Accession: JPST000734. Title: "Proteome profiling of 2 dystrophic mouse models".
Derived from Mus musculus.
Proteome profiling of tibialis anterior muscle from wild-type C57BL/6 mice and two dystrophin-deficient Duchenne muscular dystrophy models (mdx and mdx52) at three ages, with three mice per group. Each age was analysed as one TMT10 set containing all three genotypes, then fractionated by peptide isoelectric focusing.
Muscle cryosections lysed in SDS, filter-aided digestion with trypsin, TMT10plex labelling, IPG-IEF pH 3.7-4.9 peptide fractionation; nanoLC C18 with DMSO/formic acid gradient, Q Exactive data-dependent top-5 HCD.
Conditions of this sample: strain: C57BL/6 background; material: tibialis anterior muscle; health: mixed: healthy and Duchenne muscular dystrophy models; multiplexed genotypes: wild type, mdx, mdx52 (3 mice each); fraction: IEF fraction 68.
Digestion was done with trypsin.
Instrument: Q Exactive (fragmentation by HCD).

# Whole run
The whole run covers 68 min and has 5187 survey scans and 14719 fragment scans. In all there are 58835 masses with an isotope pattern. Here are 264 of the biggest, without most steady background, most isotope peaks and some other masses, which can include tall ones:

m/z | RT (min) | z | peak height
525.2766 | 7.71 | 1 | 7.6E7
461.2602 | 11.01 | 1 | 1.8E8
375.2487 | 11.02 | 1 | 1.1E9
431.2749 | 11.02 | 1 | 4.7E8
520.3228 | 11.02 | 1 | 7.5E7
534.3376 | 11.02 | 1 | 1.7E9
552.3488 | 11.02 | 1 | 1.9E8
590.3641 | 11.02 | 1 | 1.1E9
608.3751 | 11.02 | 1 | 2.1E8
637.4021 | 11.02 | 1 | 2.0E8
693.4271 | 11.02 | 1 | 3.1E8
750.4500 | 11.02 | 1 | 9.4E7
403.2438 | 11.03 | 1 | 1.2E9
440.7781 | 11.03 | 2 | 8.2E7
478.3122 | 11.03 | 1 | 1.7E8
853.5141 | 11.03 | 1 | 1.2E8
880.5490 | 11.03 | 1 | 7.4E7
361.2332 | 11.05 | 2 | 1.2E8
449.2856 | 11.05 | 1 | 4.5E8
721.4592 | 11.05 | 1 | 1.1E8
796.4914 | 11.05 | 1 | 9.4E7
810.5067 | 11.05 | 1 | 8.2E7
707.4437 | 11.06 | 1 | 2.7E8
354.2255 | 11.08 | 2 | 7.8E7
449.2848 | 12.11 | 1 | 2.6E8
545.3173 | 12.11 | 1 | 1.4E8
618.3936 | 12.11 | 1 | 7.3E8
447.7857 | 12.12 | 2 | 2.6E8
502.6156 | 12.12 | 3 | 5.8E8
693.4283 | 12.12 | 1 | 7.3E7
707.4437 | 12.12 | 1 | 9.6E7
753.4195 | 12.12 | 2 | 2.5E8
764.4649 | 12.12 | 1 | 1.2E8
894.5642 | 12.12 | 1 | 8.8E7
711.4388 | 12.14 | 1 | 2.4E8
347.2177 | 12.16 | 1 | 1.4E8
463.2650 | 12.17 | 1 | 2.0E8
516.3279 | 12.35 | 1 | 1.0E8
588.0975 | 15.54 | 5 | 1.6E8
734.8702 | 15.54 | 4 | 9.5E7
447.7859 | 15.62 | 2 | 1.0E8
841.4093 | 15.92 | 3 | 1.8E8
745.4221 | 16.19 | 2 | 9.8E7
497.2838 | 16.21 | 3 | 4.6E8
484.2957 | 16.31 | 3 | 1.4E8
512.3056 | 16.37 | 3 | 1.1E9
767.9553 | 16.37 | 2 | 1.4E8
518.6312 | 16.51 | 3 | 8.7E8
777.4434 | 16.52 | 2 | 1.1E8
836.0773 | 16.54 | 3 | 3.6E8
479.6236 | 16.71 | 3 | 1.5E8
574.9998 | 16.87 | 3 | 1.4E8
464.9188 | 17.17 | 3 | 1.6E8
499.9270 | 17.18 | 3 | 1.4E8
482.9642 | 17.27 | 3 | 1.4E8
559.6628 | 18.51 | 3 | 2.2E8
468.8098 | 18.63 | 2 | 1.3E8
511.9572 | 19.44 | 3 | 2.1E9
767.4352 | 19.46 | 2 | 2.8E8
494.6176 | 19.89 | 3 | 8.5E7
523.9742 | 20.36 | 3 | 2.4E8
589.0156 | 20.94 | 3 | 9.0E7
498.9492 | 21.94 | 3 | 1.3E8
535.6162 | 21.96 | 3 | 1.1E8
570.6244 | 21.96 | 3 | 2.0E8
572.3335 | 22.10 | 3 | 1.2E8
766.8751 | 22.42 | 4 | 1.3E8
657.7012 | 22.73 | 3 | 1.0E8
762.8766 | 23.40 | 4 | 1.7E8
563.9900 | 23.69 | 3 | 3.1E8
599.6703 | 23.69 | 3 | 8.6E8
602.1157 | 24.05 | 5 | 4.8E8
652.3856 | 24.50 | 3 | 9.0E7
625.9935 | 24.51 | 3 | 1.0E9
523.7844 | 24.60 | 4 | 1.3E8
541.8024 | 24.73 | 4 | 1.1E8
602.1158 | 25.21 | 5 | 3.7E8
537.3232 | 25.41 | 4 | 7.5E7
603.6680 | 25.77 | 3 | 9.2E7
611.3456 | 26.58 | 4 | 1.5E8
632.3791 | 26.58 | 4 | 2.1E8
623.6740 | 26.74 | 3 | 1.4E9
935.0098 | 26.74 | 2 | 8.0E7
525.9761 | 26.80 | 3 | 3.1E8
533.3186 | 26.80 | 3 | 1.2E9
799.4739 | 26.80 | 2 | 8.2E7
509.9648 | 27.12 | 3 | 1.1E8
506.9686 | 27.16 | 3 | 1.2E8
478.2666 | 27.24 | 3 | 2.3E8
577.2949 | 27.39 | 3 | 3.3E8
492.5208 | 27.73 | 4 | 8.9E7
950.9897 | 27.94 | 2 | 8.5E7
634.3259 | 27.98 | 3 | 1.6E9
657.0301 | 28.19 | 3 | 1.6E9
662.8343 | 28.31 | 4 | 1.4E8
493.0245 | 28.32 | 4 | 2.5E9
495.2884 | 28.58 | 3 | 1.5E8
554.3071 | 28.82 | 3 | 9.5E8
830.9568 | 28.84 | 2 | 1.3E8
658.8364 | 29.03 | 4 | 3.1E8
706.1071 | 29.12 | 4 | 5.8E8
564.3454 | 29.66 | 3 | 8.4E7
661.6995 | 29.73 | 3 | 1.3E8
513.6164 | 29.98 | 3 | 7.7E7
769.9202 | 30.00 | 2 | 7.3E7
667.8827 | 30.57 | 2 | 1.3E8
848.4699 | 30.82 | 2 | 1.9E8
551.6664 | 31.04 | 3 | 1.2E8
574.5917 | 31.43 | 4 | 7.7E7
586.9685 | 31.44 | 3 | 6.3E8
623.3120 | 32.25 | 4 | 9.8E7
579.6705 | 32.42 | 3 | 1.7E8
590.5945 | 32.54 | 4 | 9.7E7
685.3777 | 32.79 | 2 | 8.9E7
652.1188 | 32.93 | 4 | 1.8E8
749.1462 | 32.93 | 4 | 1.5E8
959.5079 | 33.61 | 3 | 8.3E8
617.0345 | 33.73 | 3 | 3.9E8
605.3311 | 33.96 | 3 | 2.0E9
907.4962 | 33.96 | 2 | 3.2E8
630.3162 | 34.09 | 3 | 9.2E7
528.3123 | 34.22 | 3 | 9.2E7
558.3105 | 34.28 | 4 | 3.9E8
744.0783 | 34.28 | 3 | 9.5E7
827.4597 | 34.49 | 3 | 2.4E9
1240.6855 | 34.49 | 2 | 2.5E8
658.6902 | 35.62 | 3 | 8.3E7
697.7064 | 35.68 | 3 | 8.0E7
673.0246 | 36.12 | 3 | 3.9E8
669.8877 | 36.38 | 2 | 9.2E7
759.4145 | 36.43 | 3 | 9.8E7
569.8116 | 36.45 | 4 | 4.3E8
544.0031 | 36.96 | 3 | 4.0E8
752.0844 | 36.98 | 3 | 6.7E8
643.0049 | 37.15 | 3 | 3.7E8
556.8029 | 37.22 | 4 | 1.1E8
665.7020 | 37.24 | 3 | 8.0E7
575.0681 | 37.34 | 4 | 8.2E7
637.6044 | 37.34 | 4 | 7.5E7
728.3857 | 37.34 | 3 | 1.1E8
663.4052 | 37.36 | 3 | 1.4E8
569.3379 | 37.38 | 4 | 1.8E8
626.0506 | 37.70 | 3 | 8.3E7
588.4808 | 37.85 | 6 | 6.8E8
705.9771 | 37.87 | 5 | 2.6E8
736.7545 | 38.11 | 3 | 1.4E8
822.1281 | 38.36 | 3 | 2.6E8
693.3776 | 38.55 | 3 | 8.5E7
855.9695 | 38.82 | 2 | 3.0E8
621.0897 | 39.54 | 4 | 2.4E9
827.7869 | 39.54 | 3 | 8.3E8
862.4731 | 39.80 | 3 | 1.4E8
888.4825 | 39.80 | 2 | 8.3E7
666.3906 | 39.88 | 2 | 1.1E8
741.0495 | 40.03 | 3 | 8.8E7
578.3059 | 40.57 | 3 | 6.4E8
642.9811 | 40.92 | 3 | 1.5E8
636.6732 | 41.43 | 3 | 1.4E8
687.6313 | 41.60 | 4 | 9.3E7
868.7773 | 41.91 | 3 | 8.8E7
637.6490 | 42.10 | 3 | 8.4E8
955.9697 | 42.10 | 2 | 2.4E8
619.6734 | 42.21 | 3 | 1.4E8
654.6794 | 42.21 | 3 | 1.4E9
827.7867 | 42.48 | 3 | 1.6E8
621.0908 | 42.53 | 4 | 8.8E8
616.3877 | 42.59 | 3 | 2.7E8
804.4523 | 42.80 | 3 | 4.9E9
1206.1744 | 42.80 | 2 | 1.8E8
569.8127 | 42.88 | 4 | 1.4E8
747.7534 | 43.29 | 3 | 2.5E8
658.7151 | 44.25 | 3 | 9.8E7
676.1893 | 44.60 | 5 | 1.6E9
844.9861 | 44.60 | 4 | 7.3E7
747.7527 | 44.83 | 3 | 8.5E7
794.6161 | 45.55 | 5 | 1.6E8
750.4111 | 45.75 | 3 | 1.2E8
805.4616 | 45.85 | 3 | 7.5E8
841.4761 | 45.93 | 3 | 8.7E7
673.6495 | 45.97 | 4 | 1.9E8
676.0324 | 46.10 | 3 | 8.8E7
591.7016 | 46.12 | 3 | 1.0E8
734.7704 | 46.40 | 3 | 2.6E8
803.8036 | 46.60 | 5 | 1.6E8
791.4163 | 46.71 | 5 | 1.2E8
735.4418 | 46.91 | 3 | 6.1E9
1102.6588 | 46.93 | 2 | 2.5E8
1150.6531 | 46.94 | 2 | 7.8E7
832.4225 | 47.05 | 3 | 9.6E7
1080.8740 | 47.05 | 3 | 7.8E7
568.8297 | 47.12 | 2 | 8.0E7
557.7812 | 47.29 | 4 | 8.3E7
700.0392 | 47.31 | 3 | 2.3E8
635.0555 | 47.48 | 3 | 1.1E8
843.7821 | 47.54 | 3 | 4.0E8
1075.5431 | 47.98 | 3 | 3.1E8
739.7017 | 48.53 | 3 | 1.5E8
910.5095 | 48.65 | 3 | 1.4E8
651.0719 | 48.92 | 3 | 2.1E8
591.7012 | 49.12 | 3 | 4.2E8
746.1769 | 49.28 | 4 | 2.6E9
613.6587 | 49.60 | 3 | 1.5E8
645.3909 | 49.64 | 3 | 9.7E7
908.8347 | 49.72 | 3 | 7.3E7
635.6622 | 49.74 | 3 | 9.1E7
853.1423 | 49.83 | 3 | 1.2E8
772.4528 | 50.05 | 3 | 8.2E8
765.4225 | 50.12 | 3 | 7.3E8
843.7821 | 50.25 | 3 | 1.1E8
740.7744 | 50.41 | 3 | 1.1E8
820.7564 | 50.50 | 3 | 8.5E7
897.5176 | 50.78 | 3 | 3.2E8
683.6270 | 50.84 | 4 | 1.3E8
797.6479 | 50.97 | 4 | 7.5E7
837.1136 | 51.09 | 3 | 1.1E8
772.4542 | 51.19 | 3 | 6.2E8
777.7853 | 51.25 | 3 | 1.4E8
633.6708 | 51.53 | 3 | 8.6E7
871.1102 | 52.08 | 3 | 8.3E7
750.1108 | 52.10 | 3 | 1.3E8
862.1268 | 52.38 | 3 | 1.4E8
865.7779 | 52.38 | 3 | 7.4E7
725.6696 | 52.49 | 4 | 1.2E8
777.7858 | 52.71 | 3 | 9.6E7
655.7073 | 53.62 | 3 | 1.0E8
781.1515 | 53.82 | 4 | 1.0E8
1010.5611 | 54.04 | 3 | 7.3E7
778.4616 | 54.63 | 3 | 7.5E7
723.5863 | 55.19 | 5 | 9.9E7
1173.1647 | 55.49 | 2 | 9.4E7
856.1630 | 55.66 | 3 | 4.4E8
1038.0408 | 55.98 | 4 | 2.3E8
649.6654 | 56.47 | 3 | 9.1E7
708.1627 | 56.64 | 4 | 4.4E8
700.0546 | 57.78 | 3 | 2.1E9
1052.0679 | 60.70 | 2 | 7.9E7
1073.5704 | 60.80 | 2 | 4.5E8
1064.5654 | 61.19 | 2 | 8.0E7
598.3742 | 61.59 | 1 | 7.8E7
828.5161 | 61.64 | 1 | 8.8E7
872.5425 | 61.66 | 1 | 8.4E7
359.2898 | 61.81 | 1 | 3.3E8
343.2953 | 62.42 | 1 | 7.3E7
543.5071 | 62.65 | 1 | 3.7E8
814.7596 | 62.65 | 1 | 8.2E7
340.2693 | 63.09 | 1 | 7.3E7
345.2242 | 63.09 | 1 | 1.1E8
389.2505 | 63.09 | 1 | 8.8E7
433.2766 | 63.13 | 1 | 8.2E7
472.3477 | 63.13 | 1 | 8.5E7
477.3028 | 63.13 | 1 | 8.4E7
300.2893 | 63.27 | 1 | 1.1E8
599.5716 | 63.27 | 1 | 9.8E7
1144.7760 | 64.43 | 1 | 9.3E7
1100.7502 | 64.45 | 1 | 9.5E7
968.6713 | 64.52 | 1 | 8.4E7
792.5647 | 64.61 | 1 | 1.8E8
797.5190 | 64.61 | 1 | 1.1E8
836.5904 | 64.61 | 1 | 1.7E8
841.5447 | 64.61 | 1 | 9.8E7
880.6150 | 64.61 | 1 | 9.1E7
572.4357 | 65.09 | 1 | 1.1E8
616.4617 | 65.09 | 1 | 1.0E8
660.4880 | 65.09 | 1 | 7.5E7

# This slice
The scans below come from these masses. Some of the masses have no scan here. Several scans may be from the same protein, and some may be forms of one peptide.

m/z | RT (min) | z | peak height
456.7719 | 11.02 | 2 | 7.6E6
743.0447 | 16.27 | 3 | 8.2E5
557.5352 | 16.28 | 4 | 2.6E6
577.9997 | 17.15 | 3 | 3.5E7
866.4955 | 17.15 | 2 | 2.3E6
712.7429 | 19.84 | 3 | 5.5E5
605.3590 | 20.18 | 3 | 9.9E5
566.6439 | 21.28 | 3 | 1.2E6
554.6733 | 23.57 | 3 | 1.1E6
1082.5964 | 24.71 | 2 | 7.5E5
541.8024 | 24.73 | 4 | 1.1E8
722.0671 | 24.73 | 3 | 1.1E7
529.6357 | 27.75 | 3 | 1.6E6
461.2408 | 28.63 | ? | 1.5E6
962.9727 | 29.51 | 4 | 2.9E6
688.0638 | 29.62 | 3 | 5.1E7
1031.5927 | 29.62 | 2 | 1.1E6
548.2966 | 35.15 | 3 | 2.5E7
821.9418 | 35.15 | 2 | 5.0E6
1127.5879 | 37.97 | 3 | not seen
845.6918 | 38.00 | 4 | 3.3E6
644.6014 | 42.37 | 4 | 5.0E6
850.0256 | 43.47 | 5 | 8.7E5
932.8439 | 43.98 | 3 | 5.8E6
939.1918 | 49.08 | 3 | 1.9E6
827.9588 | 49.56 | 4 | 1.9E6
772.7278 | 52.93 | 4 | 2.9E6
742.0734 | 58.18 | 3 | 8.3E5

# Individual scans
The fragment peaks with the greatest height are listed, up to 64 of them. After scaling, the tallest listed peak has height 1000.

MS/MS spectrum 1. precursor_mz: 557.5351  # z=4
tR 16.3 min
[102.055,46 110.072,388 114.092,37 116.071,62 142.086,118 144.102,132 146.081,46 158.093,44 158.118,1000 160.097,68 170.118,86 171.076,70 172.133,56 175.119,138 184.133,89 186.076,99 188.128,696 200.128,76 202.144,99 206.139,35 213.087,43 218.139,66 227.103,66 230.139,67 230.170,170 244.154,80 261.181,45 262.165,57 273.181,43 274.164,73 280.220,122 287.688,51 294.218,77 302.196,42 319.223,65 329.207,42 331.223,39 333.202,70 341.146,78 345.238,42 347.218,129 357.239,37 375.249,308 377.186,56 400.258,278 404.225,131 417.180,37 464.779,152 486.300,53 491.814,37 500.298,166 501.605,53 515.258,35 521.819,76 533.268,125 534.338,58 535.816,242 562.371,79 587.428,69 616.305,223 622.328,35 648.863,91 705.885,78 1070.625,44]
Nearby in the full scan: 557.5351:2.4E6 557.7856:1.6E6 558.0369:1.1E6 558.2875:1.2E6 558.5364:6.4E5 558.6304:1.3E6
Suggested sequence: (+229.16)-K(+229.16)PDEAAPENHM(+15.99)EGTAR - very strong, 99%
From: Zinc fingers and homeoboxes protein 2 (Zhx2, Q8C0C0)
Assigned peaks: {"102.055": "imm(E)", "110.072": "imm(H)", "158.093": "y1-NH3", "175.119": "y1", "230.170": "intact tag", "294.218": "b1^2", "341.146": "internal-PEN", "400.258": "b3^2", "404.225": "y4", "464.779": "b4^2", "500.298": "b5^2", "515.258": "y5-H2O", "533.268": "y5", "535.816": "b6^2", "587.428": "b1", "616.305": "y6-CH4SO", "648.863": "b8^2", "705.885": "b9^2", "1070.625": "b6"}

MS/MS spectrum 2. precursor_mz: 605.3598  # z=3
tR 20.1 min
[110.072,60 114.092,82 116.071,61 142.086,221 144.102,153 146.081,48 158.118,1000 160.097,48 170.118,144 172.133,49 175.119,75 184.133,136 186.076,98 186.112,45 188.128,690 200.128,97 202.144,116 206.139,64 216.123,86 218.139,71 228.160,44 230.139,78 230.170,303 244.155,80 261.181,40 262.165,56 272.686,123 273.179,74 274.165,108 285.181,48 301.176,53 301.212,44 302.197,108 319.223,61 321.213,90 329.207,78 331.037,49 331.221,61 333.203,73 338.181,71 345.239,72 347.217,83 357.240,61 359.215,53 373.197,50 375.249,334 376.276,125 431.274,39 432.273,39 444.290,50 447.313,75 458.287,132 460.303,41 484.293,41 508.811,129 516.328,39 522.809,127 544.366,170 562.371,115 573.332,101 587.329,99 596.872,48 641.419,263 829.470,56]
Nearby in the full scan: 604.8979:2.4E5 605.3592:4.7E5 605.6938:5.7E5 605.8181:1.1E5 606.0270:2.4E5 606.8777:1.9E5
Suggested sequence: (+229.16)-EK(+229.16)AQEEPPAK(+229.16) - very strong, 99%
From: Apoptotic chromatin condensation inducer in the nucleus (Acin1, Q9JIX8)
Assigned peaks: {"230.170": "intact tag", "272.686": "y3^2", "321.213": "y4^2", "331.221": "a1", "359.215": "b1", "376.276": "y1", "447.313": "y2", "458.287": "b4^2", "522.809": "b5^2", "544.366": "y3", "587.329": "b6^2", "641.419": "y4"}

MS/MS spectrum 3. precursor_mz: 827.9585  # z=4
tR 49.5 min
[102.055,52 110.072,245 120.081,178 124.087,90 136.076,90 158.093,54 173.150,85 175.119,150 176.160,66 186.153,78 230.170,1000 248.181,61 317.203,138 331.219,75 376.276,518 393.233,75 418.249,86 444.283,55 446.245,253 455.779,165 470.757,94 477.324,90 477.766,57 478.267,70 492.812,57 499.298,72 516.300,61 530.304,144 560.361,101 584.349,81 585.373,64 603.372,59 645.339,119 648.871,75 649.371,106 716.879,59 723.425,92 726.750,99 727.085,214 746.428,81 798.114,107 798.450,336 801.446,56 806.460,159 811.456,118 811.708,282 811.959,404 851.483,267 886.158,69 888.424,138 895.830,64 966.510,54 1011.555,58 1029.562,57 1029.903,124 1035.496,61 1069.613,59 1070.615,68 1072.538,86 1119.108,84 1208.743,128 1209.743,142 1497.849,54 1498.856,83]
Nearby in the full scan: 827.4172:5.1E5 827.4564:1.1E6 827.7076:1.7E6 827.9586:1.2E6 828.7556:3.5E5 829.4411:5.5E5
Suggested sequence: (+229.16)-TNAENEFVTIK(+229.16)K(+229.16)DVDGAYM(+15.99)TK(+229.16) selected as M+2 - very strong, 99%
From: Keratin, type II cytoskeletal 1 (KRT1, P04264, Homo sapiens) (or a close relative), a common contaminant
Assigned peaks: {"102.055": "imm(E)", "120.081": "imm(F)", "136.076": "imm(Y)", "230.170": "intact tag", "331.219": "b1", "376.276": "y1", "477.324": "y2", "516.300": "b3", "560.361": "y3-CH4SO", "645.339": "b4", "723.425": "y4-CH4SO", "726.750": "b13^3", "727.085": "b13^3+i", "798.114": "b15^3", "798.450": "b15^3+i", "801.446": "y10^2", "811.456": "parent-CH4SO^4", "811.708": "parent-CH4SO^4+i", "811.959": "parent-CH4SO^4+2i", "851.483": "y6-CH4SO", "888.424": "b6", "966.510": "y7-CH4SO", "1035.496": "b7"}

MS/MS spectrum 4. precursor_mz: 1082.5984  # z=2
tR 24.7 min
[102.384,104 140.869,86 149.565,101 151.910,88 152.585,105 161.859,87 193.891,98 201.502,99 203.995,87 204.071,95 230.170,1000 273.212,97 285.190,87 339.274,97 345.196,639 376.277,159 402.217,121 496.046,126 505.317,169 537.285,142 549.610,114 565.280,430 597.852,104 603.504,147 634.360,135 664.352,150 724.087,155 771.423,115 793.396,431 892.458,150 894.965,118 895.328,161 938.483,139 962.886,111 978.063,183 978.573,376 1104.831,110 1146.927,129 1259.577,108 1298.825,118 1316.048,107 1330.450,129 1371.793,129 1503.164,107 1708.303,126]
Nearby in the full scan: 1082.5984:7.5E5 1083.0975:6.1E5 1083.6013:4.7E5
Suggested sequence: (+229.16)-DGYVEVSGK(+229.16)HEEK(+229.16) - very strong, 99%
From: Heat shock protein beta-8 (Hspb8, Q9JK92)
Assigned peaks: {"230.170": "intact tag", "345.196": "b1", "376.277": "y1", "402.217": "b2", "505.317": "y2", "537.285": "a3", "565.280": "b3", "634.360": "y3", "664.352": "b4", "771.423": "y4", "793.396": "b5", "892.458": "b6", "894.965": "b12^2", "1371.793": "y8"}

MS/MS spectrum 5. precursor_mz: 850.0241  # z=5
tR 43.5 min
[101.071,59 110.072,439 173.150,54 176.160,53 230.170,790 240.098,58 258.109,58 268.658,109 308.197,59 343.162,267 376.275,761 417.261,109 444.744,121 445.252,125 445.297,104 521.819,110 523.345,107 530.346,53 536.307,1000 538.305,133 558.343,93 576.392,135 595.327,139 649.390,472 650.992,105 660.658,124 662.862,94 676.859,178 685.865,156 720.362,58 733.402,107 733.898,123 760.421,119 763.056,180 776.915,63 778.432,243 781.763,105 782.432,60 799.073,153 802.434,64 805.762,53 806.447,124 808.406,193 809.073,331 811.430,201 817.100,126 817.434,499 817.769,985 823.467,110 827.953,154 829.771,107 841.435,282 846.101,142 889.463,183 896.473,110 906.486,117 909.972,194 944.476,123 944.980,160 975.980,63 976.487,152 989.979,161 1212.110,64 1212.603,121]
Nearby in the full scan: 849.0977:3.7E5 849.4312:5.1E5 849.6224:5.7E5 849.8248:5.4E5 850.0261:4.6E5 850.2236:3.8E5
Suggested sequence: no peptide assigned

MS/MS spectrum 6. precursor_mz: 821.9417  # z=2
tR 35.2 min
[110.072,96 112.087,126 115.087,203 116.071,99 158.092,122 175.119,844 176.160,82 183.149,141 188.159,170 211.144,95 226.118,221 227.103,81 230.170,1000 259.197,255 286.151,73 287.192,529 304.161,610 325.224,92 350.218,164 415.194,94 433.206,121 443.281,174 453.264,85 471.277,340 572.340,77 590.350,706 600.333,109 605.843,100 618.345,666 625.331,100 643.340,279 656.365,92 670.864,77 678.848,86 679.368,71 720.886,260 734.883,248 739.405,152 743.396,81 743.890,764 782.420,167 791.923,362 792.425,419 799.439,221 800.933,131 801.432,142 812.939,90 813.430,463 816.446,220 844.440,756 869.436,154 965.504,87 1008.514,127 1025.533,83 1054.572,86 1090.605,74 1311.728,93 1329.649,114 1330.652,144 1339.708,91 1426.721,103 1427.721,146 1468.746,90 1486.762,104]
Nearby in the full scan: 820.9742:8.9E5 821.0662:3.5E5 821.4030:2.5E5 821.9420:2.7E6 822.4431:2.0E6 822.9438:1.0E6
Suggested sequence: (+229.16)-GPSFPEPLREER - very strong, 99%
From: Uroporphyrinogen decarboxylase (Urod, P70697)
Assigned peaks: {"112.087": "imm(R-NH3)", "158.092": "y1-NH3", "175.119": "y1", "183.149": "internal-PL-CO", "211.144": "internal-PL", "227.103": "internal-PE", "230.170": "intact tag", "259.197": "a1", "286.151": "y2-H2O", "287.192": "b1", "304.161": "y2", "415.194": "y3-H2O", "433.206": "y3", "443.281": "a3", "453.264": "b3-H2O", "471.277": "b3", "590.350": "a4", "600.333": "b4-H2O", "605.843": "b9^2", "618.345": "b4", "625.331": "internal-PLREE", "678.848": "y11^2", "734.883": "b11^2", "782.420": "y6-NH3", "799.439": "y6", "812.939": "parent-H2O^2", "813.430": "parent-NH3^2", "816.446": "a6", "844.440": "b6", "1008.514": "y8-NH3", "1025.533": "y8", "1054.572": "b8", "1311.728": "a10", "1339.708": "b10", "1468.746": "b11"}

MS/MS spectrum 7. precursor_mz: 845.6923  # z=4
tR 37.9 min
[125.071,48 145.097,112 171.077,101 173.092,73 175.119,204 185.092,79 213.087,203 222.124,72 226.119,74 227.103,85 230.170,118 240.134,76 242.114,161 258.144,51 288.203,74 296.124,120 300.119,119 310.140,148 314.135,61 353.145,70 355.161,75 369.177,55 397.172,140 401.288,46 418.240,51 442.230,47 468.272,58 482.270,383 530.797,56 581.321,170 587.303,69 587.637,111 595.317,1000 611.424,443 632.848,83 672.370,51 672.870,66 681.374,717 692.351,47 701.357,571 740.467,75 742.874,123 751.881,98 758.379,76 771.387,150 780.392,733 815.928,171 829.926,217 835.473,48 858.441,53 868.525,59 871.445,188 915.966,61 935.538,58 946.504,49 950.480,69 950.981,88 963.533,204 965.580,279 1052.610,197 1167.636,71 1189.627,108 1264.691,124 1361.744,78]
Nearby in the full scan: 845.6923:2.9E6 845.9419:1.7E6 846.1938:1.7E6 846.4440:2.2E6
Suggested sequence: (+229.16)-HRGPSAQPEPDTGVTASTPPDSPQEPLLLR - very strong, 99%
From: Transmembrane and ubiquitin-like domain-containing protein 1 (Tmub1, Q9JMG3)
Assigned peaks: {"145.097": "internal-TA-CO", "173.092": "internal-TA", "175.119": "y1", "185.092": "internal-PS", "213.087": "internal-PD", "226.119": "internal-QP", "227.103": "internal-PE", "230.170": "intact tag", "240.134": "internal-TGV-H2O", "242.114": "internal-GPS", "258.144": "internal-TGV", "288.203": "y2", "296.124": "internal-PDT-H2O", "300.119": "internal-PDS", "310.140": "internal-PPD", "314.135": "internal-PDT", "355.161": "internal-QPE", "397.172": "internal-PPDS", "401.288": "y3", "418.240": "b6^2", "482.270": "b7^2", "530.797": "b8^2", "587.303": "b15^3", "587.637": "b15^3+i", "595.317": "b9^2", "611.424": "y5", "632.848": "y11^2", "672.370": "y12-H2O^2", "672.870": "y12-H2O^2+i", "681.374": "y12^2", "692.351": "b11-H2O^2", "701.357": "b11^2", "740.467": "y6", "742.874": "b12-H2O^2", "751.881": "b12^2", "771.387": "b13-H2O^2", "780.392": "b13^2", "829.926": "b14^2", "835.473": "b6", "868.525": "y7", "871.445": "b15-H2O^2", "915.966": "b16^2", "935.538": "a7", "946.504": "b7-NH3", "950.480": "b17-H2O^2", "950.981": "b17-H2O^2+i", "963.533": "b7", "965.580": "y8", "1052.610": "y9", "1167.636": "y10", "1189.627": "b9", "1264.691": "y11", "1361.744": "y12"}

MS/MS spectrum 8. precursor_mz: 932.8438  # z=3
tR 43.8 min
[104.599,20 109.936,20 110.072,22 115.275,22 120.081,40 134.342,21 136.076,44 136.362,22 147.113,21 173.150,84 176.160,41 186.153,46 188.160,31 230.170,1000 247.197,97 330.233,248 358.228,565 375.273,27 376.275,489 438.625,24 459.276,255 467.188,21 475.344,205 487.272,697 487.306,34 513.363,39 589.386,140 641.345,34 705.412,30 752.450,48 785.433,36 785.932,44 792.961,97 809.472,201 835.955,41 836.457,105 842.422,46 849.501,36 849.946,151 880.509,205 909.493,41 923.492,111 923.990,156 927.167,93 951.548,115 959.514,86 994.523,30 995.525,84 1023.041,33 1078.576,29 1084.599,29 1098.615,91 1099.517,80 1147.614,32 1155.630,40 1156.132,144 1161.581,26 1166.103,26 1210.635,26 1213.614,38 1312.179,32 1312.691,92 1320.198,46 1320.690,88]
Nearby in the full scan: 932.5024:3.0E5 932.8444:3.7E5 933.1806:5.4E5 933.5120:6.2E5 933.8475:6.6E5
Suggested sequence: (+229.16)-QEPGSNQEIK(+229.16)EFAAGYNVK(+229.16) - very strong, 99%
From: Phospholipid hydroperoxide glutathione peroxidase GPX4 (Gpx4, O70325)
Assigned peaks: {"120.081": "imm(F)", "136.076": "imm(Y)", "230.170": "intact tag", "330.233": "a1", "358.228": "b1", "376.275": "y1", "459.276": "a2", "475.344": "y2", "487.272": "b2", "487.306": "internal-K(+229.16)E", "589.386": "y3", "641.345": "b4", "705.412": "internal-K(+229.16)EFA", "752.450": "y4", "785.433": "b10^2", "785.932": "b10^2+i", "792.961": "y10^2", "809.472": "y5", "842.422": "b6", "849.501": "y11^2", "880.509": "y6", "923.492": "b12^2", "923.990": "b12^2+i", "927.167": "parent-NH3^3", "951.548": "y7", "994.523": "b14^2", "1023.041": "b15^2", "1098.615": "y8", "1099.517": "b8", "1155.630": "y17^2", "1161.581": "b17^2", "1210.635": "y9-NH3"}

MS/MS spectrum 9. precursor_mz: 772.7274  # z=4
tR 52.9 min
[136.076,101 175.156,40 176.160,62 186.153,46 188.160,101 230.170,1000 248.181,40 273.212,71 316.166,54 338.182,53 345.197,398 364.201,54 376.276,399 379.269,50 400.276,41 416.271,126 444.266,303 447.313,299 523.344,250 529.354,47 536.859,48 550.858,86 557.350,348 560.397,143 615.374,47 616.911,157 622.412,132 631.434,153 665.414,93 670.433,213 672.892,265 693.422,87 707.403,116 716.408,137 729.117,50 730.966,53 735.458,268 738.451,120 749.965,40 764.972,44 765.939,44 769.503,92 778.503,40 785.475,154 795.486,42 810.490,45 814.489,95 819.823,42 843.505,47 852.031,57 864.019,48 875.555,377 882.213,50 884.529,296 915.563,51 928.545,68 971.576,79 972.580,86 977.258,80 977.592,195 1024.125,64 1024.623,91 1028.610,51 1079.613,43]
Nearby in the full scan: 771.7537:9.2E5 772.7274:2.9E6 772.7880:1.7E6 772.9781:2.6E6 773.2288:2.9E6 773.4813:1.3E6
Suggested sequence: (+229.16)-DVIIVDSGK(+229.16)IEVEK(+229.16)PFAIAK(+229.16) - very strong, 99%
From: Peptidyl-prolyl cis-trans isomerase B (Ppib, P24369)
Assigned peaks: {"230.170": "intact tag", "316.166": "internal-PFA", "345.197": "b1", "376.276": "y1", "416.271": "a2", "444.266": "b2", "447.313": "y2", "529.354": "a3", "557.350": "b3", "560.397": "y3", "616.911": "y7^2", "631.434": "y4", "670.433": "b4", "693.422": "b9^2", "730.966": "y9^2", "735.458": "y14^3", "738.451": "b14^3", "749.965": "b10^2", "769.503": "b5", "778.503": "y5", "795.486": "y10^2", "814.489": "b11^2", "819.823": "b16^3", "843.505": "b17^3", "852.031": "y11^2", "864.019": "b12^2", "875.555": "y6", "882.213": "y18^3", "884.529": "b6", "928.545": "b13^2"}

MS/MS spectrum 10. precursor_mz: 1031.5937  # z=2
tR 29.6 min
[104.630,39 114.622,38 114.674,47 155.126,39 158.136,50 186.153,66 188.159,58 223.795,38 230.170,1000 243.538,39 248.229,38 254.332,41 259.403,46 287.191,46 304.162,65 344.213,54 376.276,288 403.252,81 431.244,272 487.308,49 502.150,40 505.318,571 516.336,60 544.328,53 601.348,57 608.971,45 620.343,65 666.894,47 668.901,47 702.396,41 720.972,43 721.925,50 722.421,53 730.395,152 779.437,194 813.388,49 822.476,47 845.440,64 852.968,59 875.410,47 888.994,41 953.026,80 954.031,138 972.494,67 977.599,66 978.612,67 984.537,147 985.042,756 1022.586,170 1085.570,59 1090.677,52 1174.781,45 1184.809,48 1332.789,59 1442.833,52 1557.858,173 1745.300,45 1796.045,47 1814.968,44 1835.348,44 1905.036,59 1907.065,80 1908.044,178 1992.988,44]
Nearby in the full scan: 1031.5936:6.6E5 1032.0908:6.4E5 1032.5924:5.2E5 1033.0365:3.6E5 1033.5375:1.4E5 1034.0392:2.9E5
Suggested sequence: (+229.16)-GGSLGENQIK(+229.16)DEK(+229.16) - very strong, 99%
From: Caldesmon 1 (Cald1, E9QA16)
Assigned peaks: {"230.170": "intact tag", "287.191": "b1", "344.213": "b2", "376.276": "y1", "403.252": "a3", "431.244": "b3", "487.308": "y2-H2O", "505.318": "y2", "516.336": "a4", "544.328": "b4", "601.348": "b5", "620.343": "y3", "666.894": "y7^2", "702.396": "a6", "721.925": "b10^2", "722.421": "y8-H2O^2", "730.395": "b6", "779.437": "b11^2", "972.494": "b8", "977.599": "y4", "1022.586": "parent-H2O^2", "1085.570": "b9", "1090.677": "y5", "1332.789": "y7", "1442.833": "b10", "1557.858": "b11"}

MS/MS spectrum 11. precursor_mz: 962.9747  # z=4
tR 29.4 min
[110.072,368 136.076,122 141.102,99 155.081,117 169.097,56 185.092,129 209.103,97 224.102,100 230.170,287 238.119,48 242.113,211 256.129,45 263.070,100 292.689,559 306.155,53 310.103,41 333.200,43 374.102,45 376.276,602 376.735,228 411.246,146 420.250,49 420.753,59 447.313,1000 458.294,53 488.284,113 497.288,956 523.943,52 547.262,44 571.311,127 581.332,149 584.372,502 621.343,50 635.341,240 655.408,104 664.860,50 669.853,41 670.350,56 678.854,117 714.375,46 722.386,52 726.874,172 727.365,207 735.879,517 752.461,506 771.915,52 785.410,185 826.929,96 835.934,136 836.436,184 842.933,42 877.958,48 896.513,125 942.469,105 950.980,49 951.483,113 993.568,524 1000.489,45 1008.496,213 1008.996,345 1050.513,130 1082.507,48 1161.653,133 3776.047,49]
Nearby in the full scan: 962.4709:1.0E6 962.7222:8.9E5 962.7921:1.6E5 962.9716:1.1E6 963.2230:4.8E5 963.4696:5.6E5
Suggested sequence: (+229.16)-NRPETSLNQSNVTTEDM(+15.99)YTN(+0.98)GSPAPGSPAHAK(+229.16) selected as M+2 - strong, 85%
From: 55 kDa erythrocyte membrane protein (Mpp1, P70290)
Assigned peaks: {"110.072": "imm(H)", "136.076": "imm(Y)", "141.102": "internal-PA-CO", "155.081": "internal-PG", "169.097": "internal-PA", "185.092": "internal-SP", "209.103": "internal-AH", "224.102": "internal-GSP-H2O", "230.170": "intact tag", "238.119": "internal-SPA-H2O", "242.113": "internal-GSP", "256.129": "internal-SPA", "263.070": "internal-DM(+15.99)", "292.689": "y3^2", "306.155": "internal-PAH", "376.276": "y1", "376.735": "y5^2", "411.246": "y6-H2O^2", "420.250": "y6^2", "420.753": "y6^2+i", "447.313": "y2", "488.284": "y8-H2O^2", "497.288": "y8^2", "547.262": "internal-PGSPAH", "571.311": "b8^2", "581.332": "y10^2", "584.372": "y3", "635.341": "b9^2", "655.408": "y4", "669.853": "b10-H2O^2", "670.350": "b10-NH3^2", "678.854": "b10^2", "726.874": "b11-H2O^2", "727.365": "b11-NH3^2", "735.879": "b11^2", "752.461": "y5", "785.410": "b12^2", "826.929": "b13-H2O^2", "835.934": "b13^2", "836.436": "b13^2+i", "842.933": "y15^2", "896.513": "y7", "942.469": "b15-NH3^2", "950.980": "b15^2", "951.483": "b15^2+i", "993.568": "y8", "1008.496": "b16^2", "1008.996": "b16^2+i", "1161.653": "y10"}

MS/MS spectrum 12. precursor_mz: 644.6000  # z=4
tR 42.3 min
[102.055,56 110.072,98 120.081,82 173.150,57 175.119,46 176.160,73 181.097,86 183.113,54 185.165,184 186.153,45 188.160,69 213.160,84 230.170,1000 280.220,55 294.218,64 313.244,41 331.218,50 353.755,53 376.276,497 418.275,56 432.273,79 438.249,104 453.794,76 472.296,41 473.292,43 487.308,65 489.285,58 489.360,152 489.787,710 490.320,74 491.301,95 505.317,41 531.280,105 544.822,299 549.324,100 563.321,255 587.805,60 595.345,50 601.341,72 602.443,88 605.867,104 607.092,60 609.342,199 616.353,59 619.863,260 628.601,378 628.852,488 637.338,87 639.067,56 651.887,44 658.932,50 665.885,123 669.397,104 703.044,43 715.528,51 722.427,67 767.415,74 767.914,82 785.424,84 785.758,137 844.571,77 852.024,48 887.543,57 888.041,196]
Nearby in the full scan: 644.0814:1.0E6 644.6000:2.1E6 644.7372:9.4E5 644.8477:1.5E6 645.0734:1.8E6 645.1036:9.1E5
Suggested sequence: (+229.16)-K(+229.16)FEDFLVSM(+15.99)ENNRDK(+229.16) - very strong, 99%
From: Spectrin beta chain, erythrocytic (Sptb, P15508)
Assigned peaks: {"102.055": "imm(E)", "120.081": "imm(F)", "230.170": "intact tag", "294.218": "b1^2", "376.276": "y1", "432.273": "b3^2", "438.249": "y5^2", "473.292": "y2-H2O", "489.787": "b4^2", "491.301": "y2", "563.321": "b5^2", "619.863": "b6^2", "628.601": "parent-CH4SO^4", "628.852": "parent-CH4SO^4+i", "669.397": "b7^2"}
Likely interfering peptide: (+229.16)-TGVEK(+229.16)DEIILK(+229.16) [z=3] - b3 487.308, y2 489.360, y3 602.443, b4 616.353, y4 715.528, y5 844.571

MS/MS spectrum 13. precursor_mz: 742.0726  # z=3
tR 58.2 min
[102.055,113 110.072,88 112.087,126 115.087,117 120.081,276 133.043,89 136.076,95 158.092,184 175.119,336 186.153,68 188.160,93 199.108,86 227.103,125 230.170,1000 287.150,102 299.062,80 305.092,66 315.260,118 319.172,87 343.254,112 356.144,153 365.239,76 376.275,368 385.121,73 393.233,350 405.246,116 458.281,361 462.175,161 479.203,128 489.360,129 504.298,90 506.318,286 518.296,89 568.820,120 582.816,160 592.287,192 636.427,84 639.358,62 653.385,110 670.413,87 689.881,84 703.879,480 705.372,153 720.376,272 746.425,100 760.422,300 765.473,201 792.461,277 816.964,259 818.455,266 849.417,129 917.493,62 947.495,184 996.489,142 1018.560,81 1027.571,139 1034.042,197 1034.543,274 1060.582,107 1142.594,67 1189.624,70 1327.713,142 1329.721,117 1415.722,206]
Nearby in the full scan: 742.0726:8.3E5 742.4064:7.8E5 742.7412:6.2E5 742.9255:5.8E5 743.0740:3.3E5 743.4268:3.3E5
Suggested sequence: (+229.16)-YLFRPEEIELLIC(+57.02)GSR - very strong, 99%
From: Ubiquitin-protein ligase E3A (Ube3a, O08759)
Assigned peaks: {"102.055": "imm(E)", "112.087": "imm(R-NH3)", "120.081": "imm(F)", "133.043": "imm(C(cam))", "136.076": "imm(Y)", "158.092": "y1-NH3", "175.119": "y1", "199.108": "internal-PE-CO", "227.103": "internal-PE", "230.170": "intact tag", "305.092": "internal-C(+57.02)GS", "319.172": "y3", "356.144": "internal-PEE", "365.239": "a1", "393.233": "b1", "405.246": "b4^2", "462.175": "y4-NH3", "479.203": "y4", "506.318": "b2", "518.296": "b6^2", "582.816": "b7^2", "592.287": "y5", "639.358": "b8^2", "653.385": "b3", "703.879": "b9^2", "705.372": "y6", "760.422": "b10^2", "792.461": "b4-NH3", "816.964": "b11^2", "818.455": "y7", "947.495": "y8", "1018.560": "b6-NH3", "1060.582": "y9", "1189.624": "y10", "1415.722": "y12"}
Likely interfering peptide: (+229.16)-IDFDEFLK(+229.16) [z=2] - y1 376.275, b2 458.281, y2 489.360, y3 636.427, b4 720.376, y4 765.473, b5 849.417, b6 996.489, y6 1027.571, y7 1142.594

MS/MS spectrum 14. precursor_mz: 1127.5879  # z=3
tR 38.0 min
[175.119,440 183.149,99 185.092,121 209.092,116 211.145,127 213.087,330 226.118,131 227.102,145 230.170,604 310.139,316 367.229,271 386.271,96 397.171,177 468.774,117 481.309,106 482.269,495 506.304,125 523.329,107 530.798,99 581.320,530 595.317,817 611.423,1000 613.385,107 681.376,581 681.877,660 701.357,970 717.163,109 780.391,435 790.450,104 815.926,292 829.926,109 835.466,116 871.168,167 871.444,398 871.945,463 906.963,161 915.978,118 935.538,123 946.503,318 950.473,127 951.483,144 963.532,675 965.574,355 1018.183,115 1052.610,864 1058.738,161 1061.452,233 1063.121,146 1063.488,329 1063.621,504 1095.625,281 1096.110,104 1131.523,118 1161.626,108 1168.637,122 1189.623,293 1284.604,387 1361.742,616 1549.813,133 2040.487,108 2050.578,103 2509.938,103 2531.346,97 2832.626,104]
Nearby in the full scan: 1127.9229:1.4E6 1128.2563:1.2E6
Suggested sequence: (+229.16)-HRGPSAQPEPDTGVTASTPPDSPQEPLLLR selected as M+1 - very strong, 99%
From: Transmembrane and ubiquitin-like domain-containing protein 1 (Tmub1, Q9JMG3)
Assigned peaks: {"175.119": "y1", "183.149": "internal-PL-CO", "185.092": "internal-PS", "209.092": "internal-PE-H2O", "211.145": "internal-PL", "213.087": "internal-PD", "226.118": "internal-QP", "227.102": "internal-PE", "230.170": "intact tag", "310.139": "internal-PPD", "367.229": "b1", "397.171": "internal-PPDS", "482.269": "b7^2", "506.304": "b2-NH3", "523.329": "b2", "530.798": "b8^2", "595.317": "b9^2", "611.423": "y5", "681.376": "y12^2", "681.877": "y12^2+i", "701.357": "b11^2", "780.391": "b13^2", "829.926": "b14^2", "835.466": "b6", "871.444": "b15-H2O^2", "871.945": "b15-H2O^2+i", "906.963": "b16-H2O^2", "935.538": "a7", "946.503": "b7-NH3", "950.473": "b17-H2O^2", "963.532": "b7", "965.574": "y8", "1052.610": "y9", "1161.626": "a9", "1189.623": "b9", "1361.742": "y12", "1549.813": "y14"}

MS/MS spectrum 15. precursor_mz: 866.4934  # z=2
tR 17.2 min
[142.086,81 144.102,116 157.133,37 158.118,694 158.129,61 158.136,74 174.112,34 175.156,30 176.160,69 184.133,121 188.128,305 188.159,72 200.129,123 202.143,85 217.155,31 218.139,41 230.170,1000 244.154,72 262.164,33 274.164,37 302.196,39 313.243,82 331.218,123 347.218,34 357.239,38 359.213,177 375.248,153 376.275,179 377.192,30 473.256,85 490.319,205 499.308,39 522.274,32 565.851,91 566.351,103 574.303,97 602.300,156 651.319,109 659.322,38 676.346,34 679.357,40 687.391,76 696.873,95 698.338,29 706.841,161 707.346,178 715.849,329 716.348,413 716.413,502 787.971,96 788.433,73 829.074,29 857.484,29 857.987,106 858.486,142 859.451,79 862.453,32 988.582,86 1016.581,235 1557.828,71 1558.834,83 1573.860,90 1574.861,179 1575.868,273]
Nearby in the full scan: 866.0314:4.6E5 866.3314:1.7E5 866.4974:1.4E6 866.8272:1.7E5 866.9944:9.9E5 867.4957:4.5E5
Suggested sequence: (+229.16)-ENEGK(+229.16)PENK(+229.16) - very strong, 99%
From: Transcription elongation factor A protein-like 5 (Tceal5, Q8CCT4)
Assigned peaks: {"230.170": "intact tag", "331.218": "a1", "359.213": "b1", "376.275": "y1", "473.256": "b2", "490.319": "y2", "565.851": "y6^2", "566.351": "y6^2+i", "574.303": "a3", "602.300": "b3", "659.322": "b4", "687.391": "y8^2", "716.413": "y4", "857.484": "parent-H2O^2", "857.987": "parent-NH3^2", "858.486": "parent-NH3^2+i", "988.582": "a5", "1016.581": "b5"}

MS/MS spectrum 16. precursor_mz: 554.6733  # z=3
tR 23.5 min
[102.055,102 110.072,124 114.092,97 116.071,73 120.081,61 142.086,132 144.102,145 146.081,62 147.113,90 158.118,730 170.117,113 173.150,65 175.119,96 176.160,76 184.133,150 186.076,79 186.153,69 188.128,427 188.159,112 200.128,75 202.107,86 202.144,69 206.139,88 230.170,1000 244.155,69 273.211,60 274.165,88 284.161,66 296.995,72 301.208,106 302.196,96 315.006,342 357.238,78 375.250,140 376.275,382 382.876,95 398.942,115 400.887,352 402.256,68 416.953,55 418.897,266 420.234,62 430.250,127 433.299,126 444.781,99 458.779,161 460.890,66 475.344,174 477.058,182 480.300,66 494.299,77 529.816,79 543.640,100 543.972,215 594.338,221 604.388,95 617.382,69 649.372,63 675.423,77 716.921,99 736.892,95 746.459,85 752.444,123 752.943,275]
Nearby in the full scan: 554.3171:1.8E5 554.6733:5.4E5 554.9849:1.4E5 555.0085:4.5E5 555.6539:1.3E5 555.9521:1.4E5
Suggested sequence: (+229.16)-AEK(+229.16)EAAEVK(+229.16) - very strong, 99%
From: Mitochondrial proton/calcium exchanger protein (Letm1, Q9Z2I0)
Assigned peaks: {"102.055": "imm(E)", "230.170": "intact tag", "273.211": "a1", "301.208": "b1", "376.275": "y1", "402.256": "a2", "430.250": "b2", "458.779": "b4^2", "475.344": "y2", "494.299": "b5^2", "529.816": "b6^2", "594.338": "b7^2", "604.388": "y3", "675.423": "y4", "746.459": "y5"}

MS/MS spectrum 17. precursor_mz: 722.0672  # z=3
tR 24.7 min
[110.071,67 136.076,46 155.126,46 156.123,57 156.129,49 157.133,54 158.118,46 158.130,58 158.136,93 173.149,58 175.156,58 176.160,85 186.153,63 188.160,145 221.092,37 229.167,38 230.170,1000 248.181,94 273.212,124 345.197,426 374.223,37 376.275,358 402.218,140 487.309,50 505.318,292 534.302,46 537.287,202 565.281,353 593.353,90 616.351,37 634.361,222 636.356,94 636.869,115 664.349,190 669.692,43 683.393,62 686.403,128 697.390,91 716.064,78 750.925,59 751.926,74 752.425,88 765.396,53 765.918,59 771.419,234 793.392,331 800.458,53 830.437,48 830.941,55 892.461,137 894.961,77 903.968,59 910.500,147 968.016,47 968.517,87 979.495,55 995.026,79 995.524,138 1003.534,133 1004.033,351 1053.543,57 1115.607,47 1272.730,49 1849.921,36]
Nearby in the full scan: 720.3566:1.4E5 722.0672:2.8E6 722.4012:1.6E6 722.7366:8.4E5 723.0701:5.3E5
The same neutral mass as scan 4, at another charge and at about the same time. Shared peaks include scan 4's b4, b5, b6, b12^2, y1, y2, y3 and y4.
Suggested sequence: (+229.16)-DGYVEVSGK(+229.16)HEEK(+229.16) - very strong, 99%
From: Heat shock protein beta-8 (Hspb8, Q9JK92)
Assigned peaks: {"110.071": "imm(H)", "136.076": "imm(Y)", "221.092": "internal-GY", "230.170": "intact tag", "345.197": "b1", "374.223": "a2", "376.275": "y1", "402.218": "b2", "487.309": "y2-H2O", "505.318": "y2", "537.287": "a3", "565.281": "b3", "593.353": "y6^2", "616.351": "y3-H2O", "634.361": "y3", "636.356": "a4", "636.869": "y7^2", "664.349": "b4", "686.403": "y8^2", "697.390": "b9^2", "716.064": "parent-H2O^3", "750.925": "y9^2", "765.396": "a5", "765.918": "b10^2", "771.419": "y4", "793.392": "b5", "800.458": "y10^2", "830.437": "b11^2", "830.941": "b11^2+i", "892.461": "b6", "894.961": "b12^2", "910.500": "y12^2", "979.495": "b7", "1272.730": "y7"}

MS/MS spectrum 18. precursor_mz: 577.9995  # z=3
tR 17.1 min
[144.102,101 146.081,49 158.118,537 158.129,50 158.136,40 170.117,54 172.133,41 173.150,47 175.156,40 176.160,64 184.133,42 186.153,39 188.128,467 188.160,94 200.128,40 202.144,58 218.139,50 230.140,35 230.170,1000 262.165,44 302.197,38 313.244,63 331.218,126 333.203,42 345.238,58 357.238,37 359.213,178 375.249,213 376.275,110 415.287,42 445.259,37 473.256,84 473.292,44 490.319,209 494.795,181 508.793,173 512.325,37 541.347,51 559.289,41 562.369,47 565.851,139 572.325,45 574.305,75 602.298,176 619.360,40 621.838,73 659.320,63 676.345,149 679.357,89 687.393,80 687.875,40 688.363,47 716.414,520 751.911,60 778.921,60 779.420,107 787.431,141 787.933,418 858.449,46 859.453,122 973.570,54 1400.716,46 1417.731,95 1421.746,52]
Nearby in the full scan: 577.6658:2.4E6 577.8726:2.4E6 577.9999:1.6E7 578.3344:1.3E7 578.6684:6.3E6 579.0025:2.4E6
Same neutral mass as scan 15, in a different charge state and at about the same time. The peaks in common include that scan's b2, b3, b4, y1, y2, y4, y6^2 and y8^2.
Suggested sequence: (+229.16)-ENEGK(+229.16)PENK(+229.16) - very strong, 99%
From: Transcription elongation factor A protein-like 5 (Tceal5, Q8CCT4)
Assigned peaks: {"230.170": "intact tag", "331.218": "a1", "359.213": "b1", "376.275": "y1", "445.259": "a2", "473.256": "b2", "473.292": "y2-NH3", "490.319": "y2", "508.793": "b5^2", "565.851": "y6^2", "572.325": "parent-NH3^3", "574.305": "a3", "602.298": "b3", "619.360": "y3", "621.838": "b7^2", "659.320": "b4", "687.393": "y8^2", "716.414": "y4"}

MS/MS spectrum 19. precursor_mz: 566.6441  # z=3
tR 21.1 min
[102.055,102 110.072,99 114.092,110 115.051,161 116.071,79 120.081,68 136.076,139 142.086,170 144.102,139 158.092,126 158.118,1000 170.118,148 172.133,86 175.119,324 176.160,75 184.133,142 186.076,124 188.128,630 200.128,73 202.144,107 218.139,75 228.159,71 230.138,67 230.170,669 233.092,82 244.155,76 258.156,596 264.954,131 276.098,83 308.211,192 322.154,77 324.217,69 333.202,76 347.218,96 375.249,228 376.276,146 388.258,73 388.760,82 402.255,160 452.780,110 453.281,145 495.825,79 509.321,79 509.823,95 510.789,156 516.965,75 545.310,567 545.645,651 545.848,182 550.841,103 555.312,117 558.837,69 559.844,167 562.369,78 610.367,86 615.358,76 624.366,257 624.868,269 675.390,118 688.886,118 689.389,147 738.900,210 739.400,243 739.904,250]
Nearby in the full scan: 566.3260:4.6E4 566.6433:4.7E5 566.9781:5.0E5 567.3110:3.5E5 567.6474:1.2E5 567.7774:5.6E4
Suggested sequence: (+229.16)-SK(+229.16)ETLTEEM(+15.99)R - moderate, 80%
From: Protein phosphatase 1 regulatory subunit 21 (Ppp1r21, Q3TDD9), if the peptide is right
Assigned peaks: {"102.055": "imm(E)", "158.092": "y1-NH3", "175.119": "y1", "230.170": "intact tag", "258.156": "y2-CH4SO", "322.154": "y2", "402.255": "b3^2", "452.780": "b4^2", "509.321": "b5^2", "509.823": "b5^2+i", "545.310": "parent-CH4SO^3", "545.645": "parent-CH4SO^3+i", "550.841": "b6-H2O^2", "559.844": "b6^2", "615.358": "b7-H2O^2", "624.366": "b7^2", "624.868": "b7^2+i", "688.886": "b8^2", "689.389": "b8^2+i"}

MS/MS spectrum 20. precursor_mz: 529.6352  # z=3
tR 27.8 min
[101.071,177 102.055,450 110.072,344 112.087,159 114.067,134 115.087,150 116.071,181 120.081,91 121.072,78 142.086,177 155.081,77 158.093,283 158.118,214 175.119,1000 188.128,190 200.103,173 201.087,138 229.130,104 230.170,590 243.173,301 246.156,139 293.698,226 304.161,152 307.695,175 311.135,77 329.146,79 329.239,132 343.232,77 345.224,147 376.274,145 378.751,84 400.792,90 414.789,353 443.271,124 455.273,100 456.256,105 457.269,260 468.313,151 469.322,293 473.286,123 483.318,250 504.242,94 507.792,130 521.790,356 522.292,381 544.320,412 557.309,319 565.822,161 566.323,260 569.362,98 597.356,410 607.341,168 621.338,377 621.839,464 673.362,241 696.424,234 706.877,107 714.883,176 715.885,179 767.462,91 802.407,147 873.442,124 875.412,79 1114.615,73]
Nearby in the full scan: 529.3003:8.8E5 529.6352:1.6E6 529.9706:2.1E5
Suggested sequence: (+229.16)-VREVAEEAQVAR selected as M+1 - very strong, 99%
From: Periaxin (Prx, O55103)
Assigned peaks: {"101.071": "imm(Q)", "102.055": "imm(E)", "112.087": "imm(R-NH3)", "158.093": "y1-NH3", "175.119": "y1", "200.103": "internal-AQ", "201.087": "internal-AE", "229.130": "y2-NH3", "230.170": "intact tag", "243.173": "b2^2", "246.156": "y2", "307.695": "b3^2", "311.135": "internal-EAQ-H2O", "329.146": "internal-EAQ", "329.239": "b1", "345.224": "y3", "455.273": "y4-H2O", "456.256": "y4-NH3", "457.269": "b6^2", "468.313": "b2-NH3", "473.286": "y4", "521.790": "b7^2", "522.292": "b7^2+i", "544.320": "y5", "557.309": "b8^2", "597.356": "b3-NH3", "621.338": "b9^2", "621.839": "b9^2+i", "673.362": "y6", "696.424": "b4-NH3", "767.462": "b5-NH3", "802.407": "y7", "873.442": "y8"}

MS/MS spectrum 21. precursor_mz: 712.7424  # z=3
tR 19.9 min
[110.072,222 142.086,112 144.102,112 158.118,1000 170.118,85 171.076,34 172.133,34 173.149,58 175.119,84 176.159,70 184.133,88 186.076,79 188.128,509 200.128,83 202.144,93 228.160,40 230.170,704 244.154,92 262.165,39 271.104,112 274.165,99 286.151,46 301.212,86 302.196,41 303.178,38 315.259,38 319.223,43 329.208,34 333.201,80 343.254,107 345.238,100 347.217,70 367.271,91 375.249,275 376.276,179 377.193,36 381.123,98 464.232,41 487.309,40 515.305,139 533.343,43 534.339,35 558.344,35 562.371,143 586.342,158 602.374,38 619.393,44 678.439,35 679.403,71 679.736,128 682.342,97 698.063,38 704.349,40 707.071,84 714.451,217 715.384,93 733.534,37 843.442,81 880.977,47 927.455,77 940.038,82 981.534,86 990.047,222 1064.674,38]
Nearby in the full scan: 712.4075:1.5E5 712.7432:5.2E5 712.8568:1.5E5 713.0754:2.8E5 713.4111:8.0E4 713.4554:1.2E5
Suggested sequence: (+229.16)-GK(+100.02)AEQTQTTEK(+229.16)K(+229.16) - strong, 90%
From: Laminin subunit alpha-4 (Lama4, P97927)
Assigned peaks: {"230.170": "intact tag", "367.271": "y2^2", "376.276": "y1", "464.232": "b6-NH3^2", "487.309": "a2", "515.305": "b2", "558.344": "a3", "586.342": "b3", "707.071": "parent-NH3^3", "715.384": "b4", "733.534": "y2", "843.442": "b5", "880.977": "b11^2", "927.455": "b6-NH3", "1064.674": "y5"}

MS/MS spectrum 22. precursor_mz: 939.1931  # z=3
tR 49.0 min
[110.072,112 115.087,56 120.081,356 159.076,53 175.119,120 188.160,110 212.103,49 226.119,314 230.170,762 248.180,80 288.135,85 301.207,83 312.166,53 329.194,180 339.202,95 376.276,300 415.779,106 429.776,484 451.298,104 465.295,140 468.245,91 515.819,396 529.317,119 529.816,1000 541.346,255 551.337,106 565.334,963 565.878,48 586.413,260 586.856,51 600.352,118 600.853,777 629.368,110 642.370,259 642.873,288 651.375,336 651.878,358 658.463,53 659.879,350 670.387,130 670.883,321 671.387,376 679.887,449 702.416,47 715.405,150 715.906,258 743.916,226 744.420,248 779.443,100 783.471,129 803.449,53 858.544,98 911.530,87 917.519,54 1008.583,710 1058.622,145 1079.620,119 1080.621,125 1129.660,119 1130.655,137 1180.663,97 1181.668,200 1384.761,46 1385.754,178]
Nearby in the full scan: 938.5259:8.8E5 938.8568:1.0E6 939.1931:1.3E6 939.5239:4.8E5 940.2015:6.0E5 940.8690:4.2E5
Suggested sequence: (+229.16)-AK(+229.16)AEAEAATGAGFTAPQIELVGPR selected as M+2 - weak, 50%; or (+229.16)-AK(+229.16)AEAEAATGAGFTAPQLELVGPR selected as M+2 - weak, 50%
I/L variants: identical fragment masses.
From: Periaxin (Prx, O55103)
Assigned peaks, taking the likeliest candidate: {"120.081": "imm(F)", "159.076": "internal-TG", "175.119": "y1", "226.119": "internal-PQ", "230.170": "intact tag", "301.207": "b1", "312.166": "y3-NH3", "329.194": "y3", "339.202": "internal-PQI", "429.776": "b4^2", "465.295": "b5^2", "468.245": "internal-PQIE", "529.816": "b6^2", "541.346": "y5", "565.334": "b7^2", "600.853": "b8^2", "642.370": "b9-H2O^2", "642.873": "b9-H2O^2+i", "651.375": "b9^2", "651.878": "b9^2+i", "658.463": "b2", "670.387": "y6", "670.883": "b10-H2O^2", "671.387": "b10-H2O^2+i", "679.887": "b10^2", "715.405": "b11^2", "715.906": "b11^2+i", "743.916": "b12^2", "744.420": "b12^2+i", "783.471": "y7", "858.544": "b4", "911.530": "y8", "1008.583": "y9", "1058.622": "b6", "1079.620": "y10", "1080.621": "y10+i", "1129.660": "b7", "1130.655": "b7+i", "1180.663": "y11", "1181.668": "y11+i", "1384.761": "y13", "1385.754": "y13+i"}

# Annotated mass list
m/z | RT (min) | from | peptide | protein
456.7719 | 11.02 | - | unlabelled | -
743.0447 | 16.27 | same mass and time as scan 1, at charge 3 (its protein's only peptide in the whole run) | (+229.16)-K(+229.16)PDEAAPENHM(+15.99)EGTAR | Zhx2 (rests on one peptide)
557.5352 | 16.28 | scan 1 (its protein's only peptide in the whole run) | (+229.16)-K(+229.16)PDEAAPENHM(+15.99)EGTAR | Zhx2 (rests on one peptide)
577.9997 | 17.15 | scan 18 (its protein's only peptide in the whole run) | (+229.16)-ENEGK(+229.16)PENK(+229.16) | Tceal5 (rests on one peptide)
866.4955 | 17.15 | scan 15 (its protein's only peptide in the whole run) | (+229.16)-ENEGK(+229.16)PENK(+229.16) | Tceal5 (rests on one peptide)
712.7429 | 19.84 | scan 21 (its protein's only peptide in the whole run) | (+229.16)-GK(+100.02)AEQTQTTEK(+229.16)K(+229.16) | Lama4 (rests on one peptide)
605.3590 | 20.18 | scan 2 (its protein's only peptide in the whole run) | (+229.16)-EK(+229.16)AQEEPPAK(+229.16) | Acin1 (rests on one peptide)
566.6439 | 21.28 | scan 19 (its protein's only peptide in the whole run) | (+229.16)-SK(+229.16)ETLTEEM(+15.99)R (uncertain) | Ppp1r21, if the peptide is right (rests on one peptide)
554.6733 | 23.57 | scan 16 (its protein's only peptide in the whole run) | (+229.16)-AEK(+229.16)EAAEVK(+229.16) | Letm1 (rests on one peptide)
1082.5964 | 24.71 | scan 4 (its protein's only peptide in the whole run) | (+229.16)-DGYVEVSGK(+229.16)HEEK(+229.16) | Hspb8 (rests on one peptide)
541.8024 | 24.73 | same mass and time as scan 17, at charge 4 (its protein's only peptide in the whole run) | (+229.16)-DGYVEVSGK(+229.16)HEEK(+229.16) | Hspb8 (rests on one peptide)
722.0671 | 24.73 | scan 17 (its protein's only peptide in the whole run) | (+229.16)-DGYVEVSGK(+229.16)HEEK(+229.16) | Hspb8 (rests on one peptide)
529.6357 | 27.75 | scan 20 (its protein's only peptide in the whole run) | (+229.16)-VREVAEEAQVAR selected as M+1 | Prx (rests on one peptide)
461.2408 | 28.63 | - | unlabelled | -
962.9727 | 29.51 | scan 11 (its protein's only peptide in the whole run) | (+229.16)-NRPETSLNQSNVTTEDM(+15.99)YTN(+0.98)GSPAPGSPAHAK(+229.16) selected as M+2 | Mpp1 (rests on one peptide)
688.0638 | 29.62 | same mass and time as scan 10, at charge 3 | (+229.16)-GGSLGENQIK(+229.16)DEK(+229.16) | Cald1
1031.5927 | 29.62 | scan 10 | (+229.16)-GGSLGENQIK(+229.16)DEK(+229.16) | Cald1
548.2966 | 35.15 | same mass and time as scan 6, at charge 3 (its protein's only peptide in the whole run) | (+229.16)-GPSFPEPLREER | Urod (rests on one peptide)
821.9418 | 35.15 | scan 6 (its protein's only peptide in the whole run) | (+229.16)-GPSFPEPLREER | Urod (rests on one peptide)
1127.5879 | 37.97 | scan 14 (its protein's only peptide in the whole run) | (+229.16)-HRGPSAQPEPDTGVTASTPPDSPQEPLLLR selected as M+1 | Tmub1 (rests on one peptide)
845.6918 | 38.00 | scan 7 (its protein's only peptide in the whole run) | (+229.16)-HRGPSAQPEPDTGVTASTPPDSPQEPLLLR | Tmub1 (rests on one peptide)
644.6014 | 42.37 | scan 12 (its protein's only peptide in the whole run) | (+229.16)-K(+229.16)FEDFLVSM(+15.99)ENNRDK(+229.16) | Sptb (rests on one peptide)
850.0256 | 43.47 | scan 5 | unlabelled | -
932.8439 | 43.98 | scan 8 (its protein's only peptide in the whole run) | (+229.16)-QEPGSNQEIK(+229.16)EFAAGYNVK(+229.16) | Gpx4 (rests on one peptide)
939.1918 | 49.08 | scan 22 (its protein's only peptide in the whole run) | (+229.16)-AK(+229.16)AEAEAATGAGFTAPQIELVGPR selected as M+2 (I or L uncertain) | Prx (rests on one peptide)
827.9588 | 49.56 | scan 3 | (+229.16)-TNAENEFVTIK(+229.16)K(+229.16)DVDGAYM(+15.99)TK(+229.16) selected as M+2 | KRT1 of Homo sapiens (or a close relative), a contaminant
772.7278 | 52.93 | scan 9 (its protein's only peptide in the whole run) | (+229.16)-DVIIVDSGK(+229.16)IEVEK(+229.16)PFAIAK(+229.16) | Ppib (rests on one peptide)
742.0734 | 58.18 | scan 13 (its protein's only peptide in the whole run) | (+229.16)-YLFRPEEIELLIC(+57.02)GSR | Ube3a (rests on one peptide)

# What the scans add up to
- Scans 20 and 22: 2 peptides of Periaxin (Prx, O55103). These scans cover residues 195-206 and 217-240 of its 1391 residues.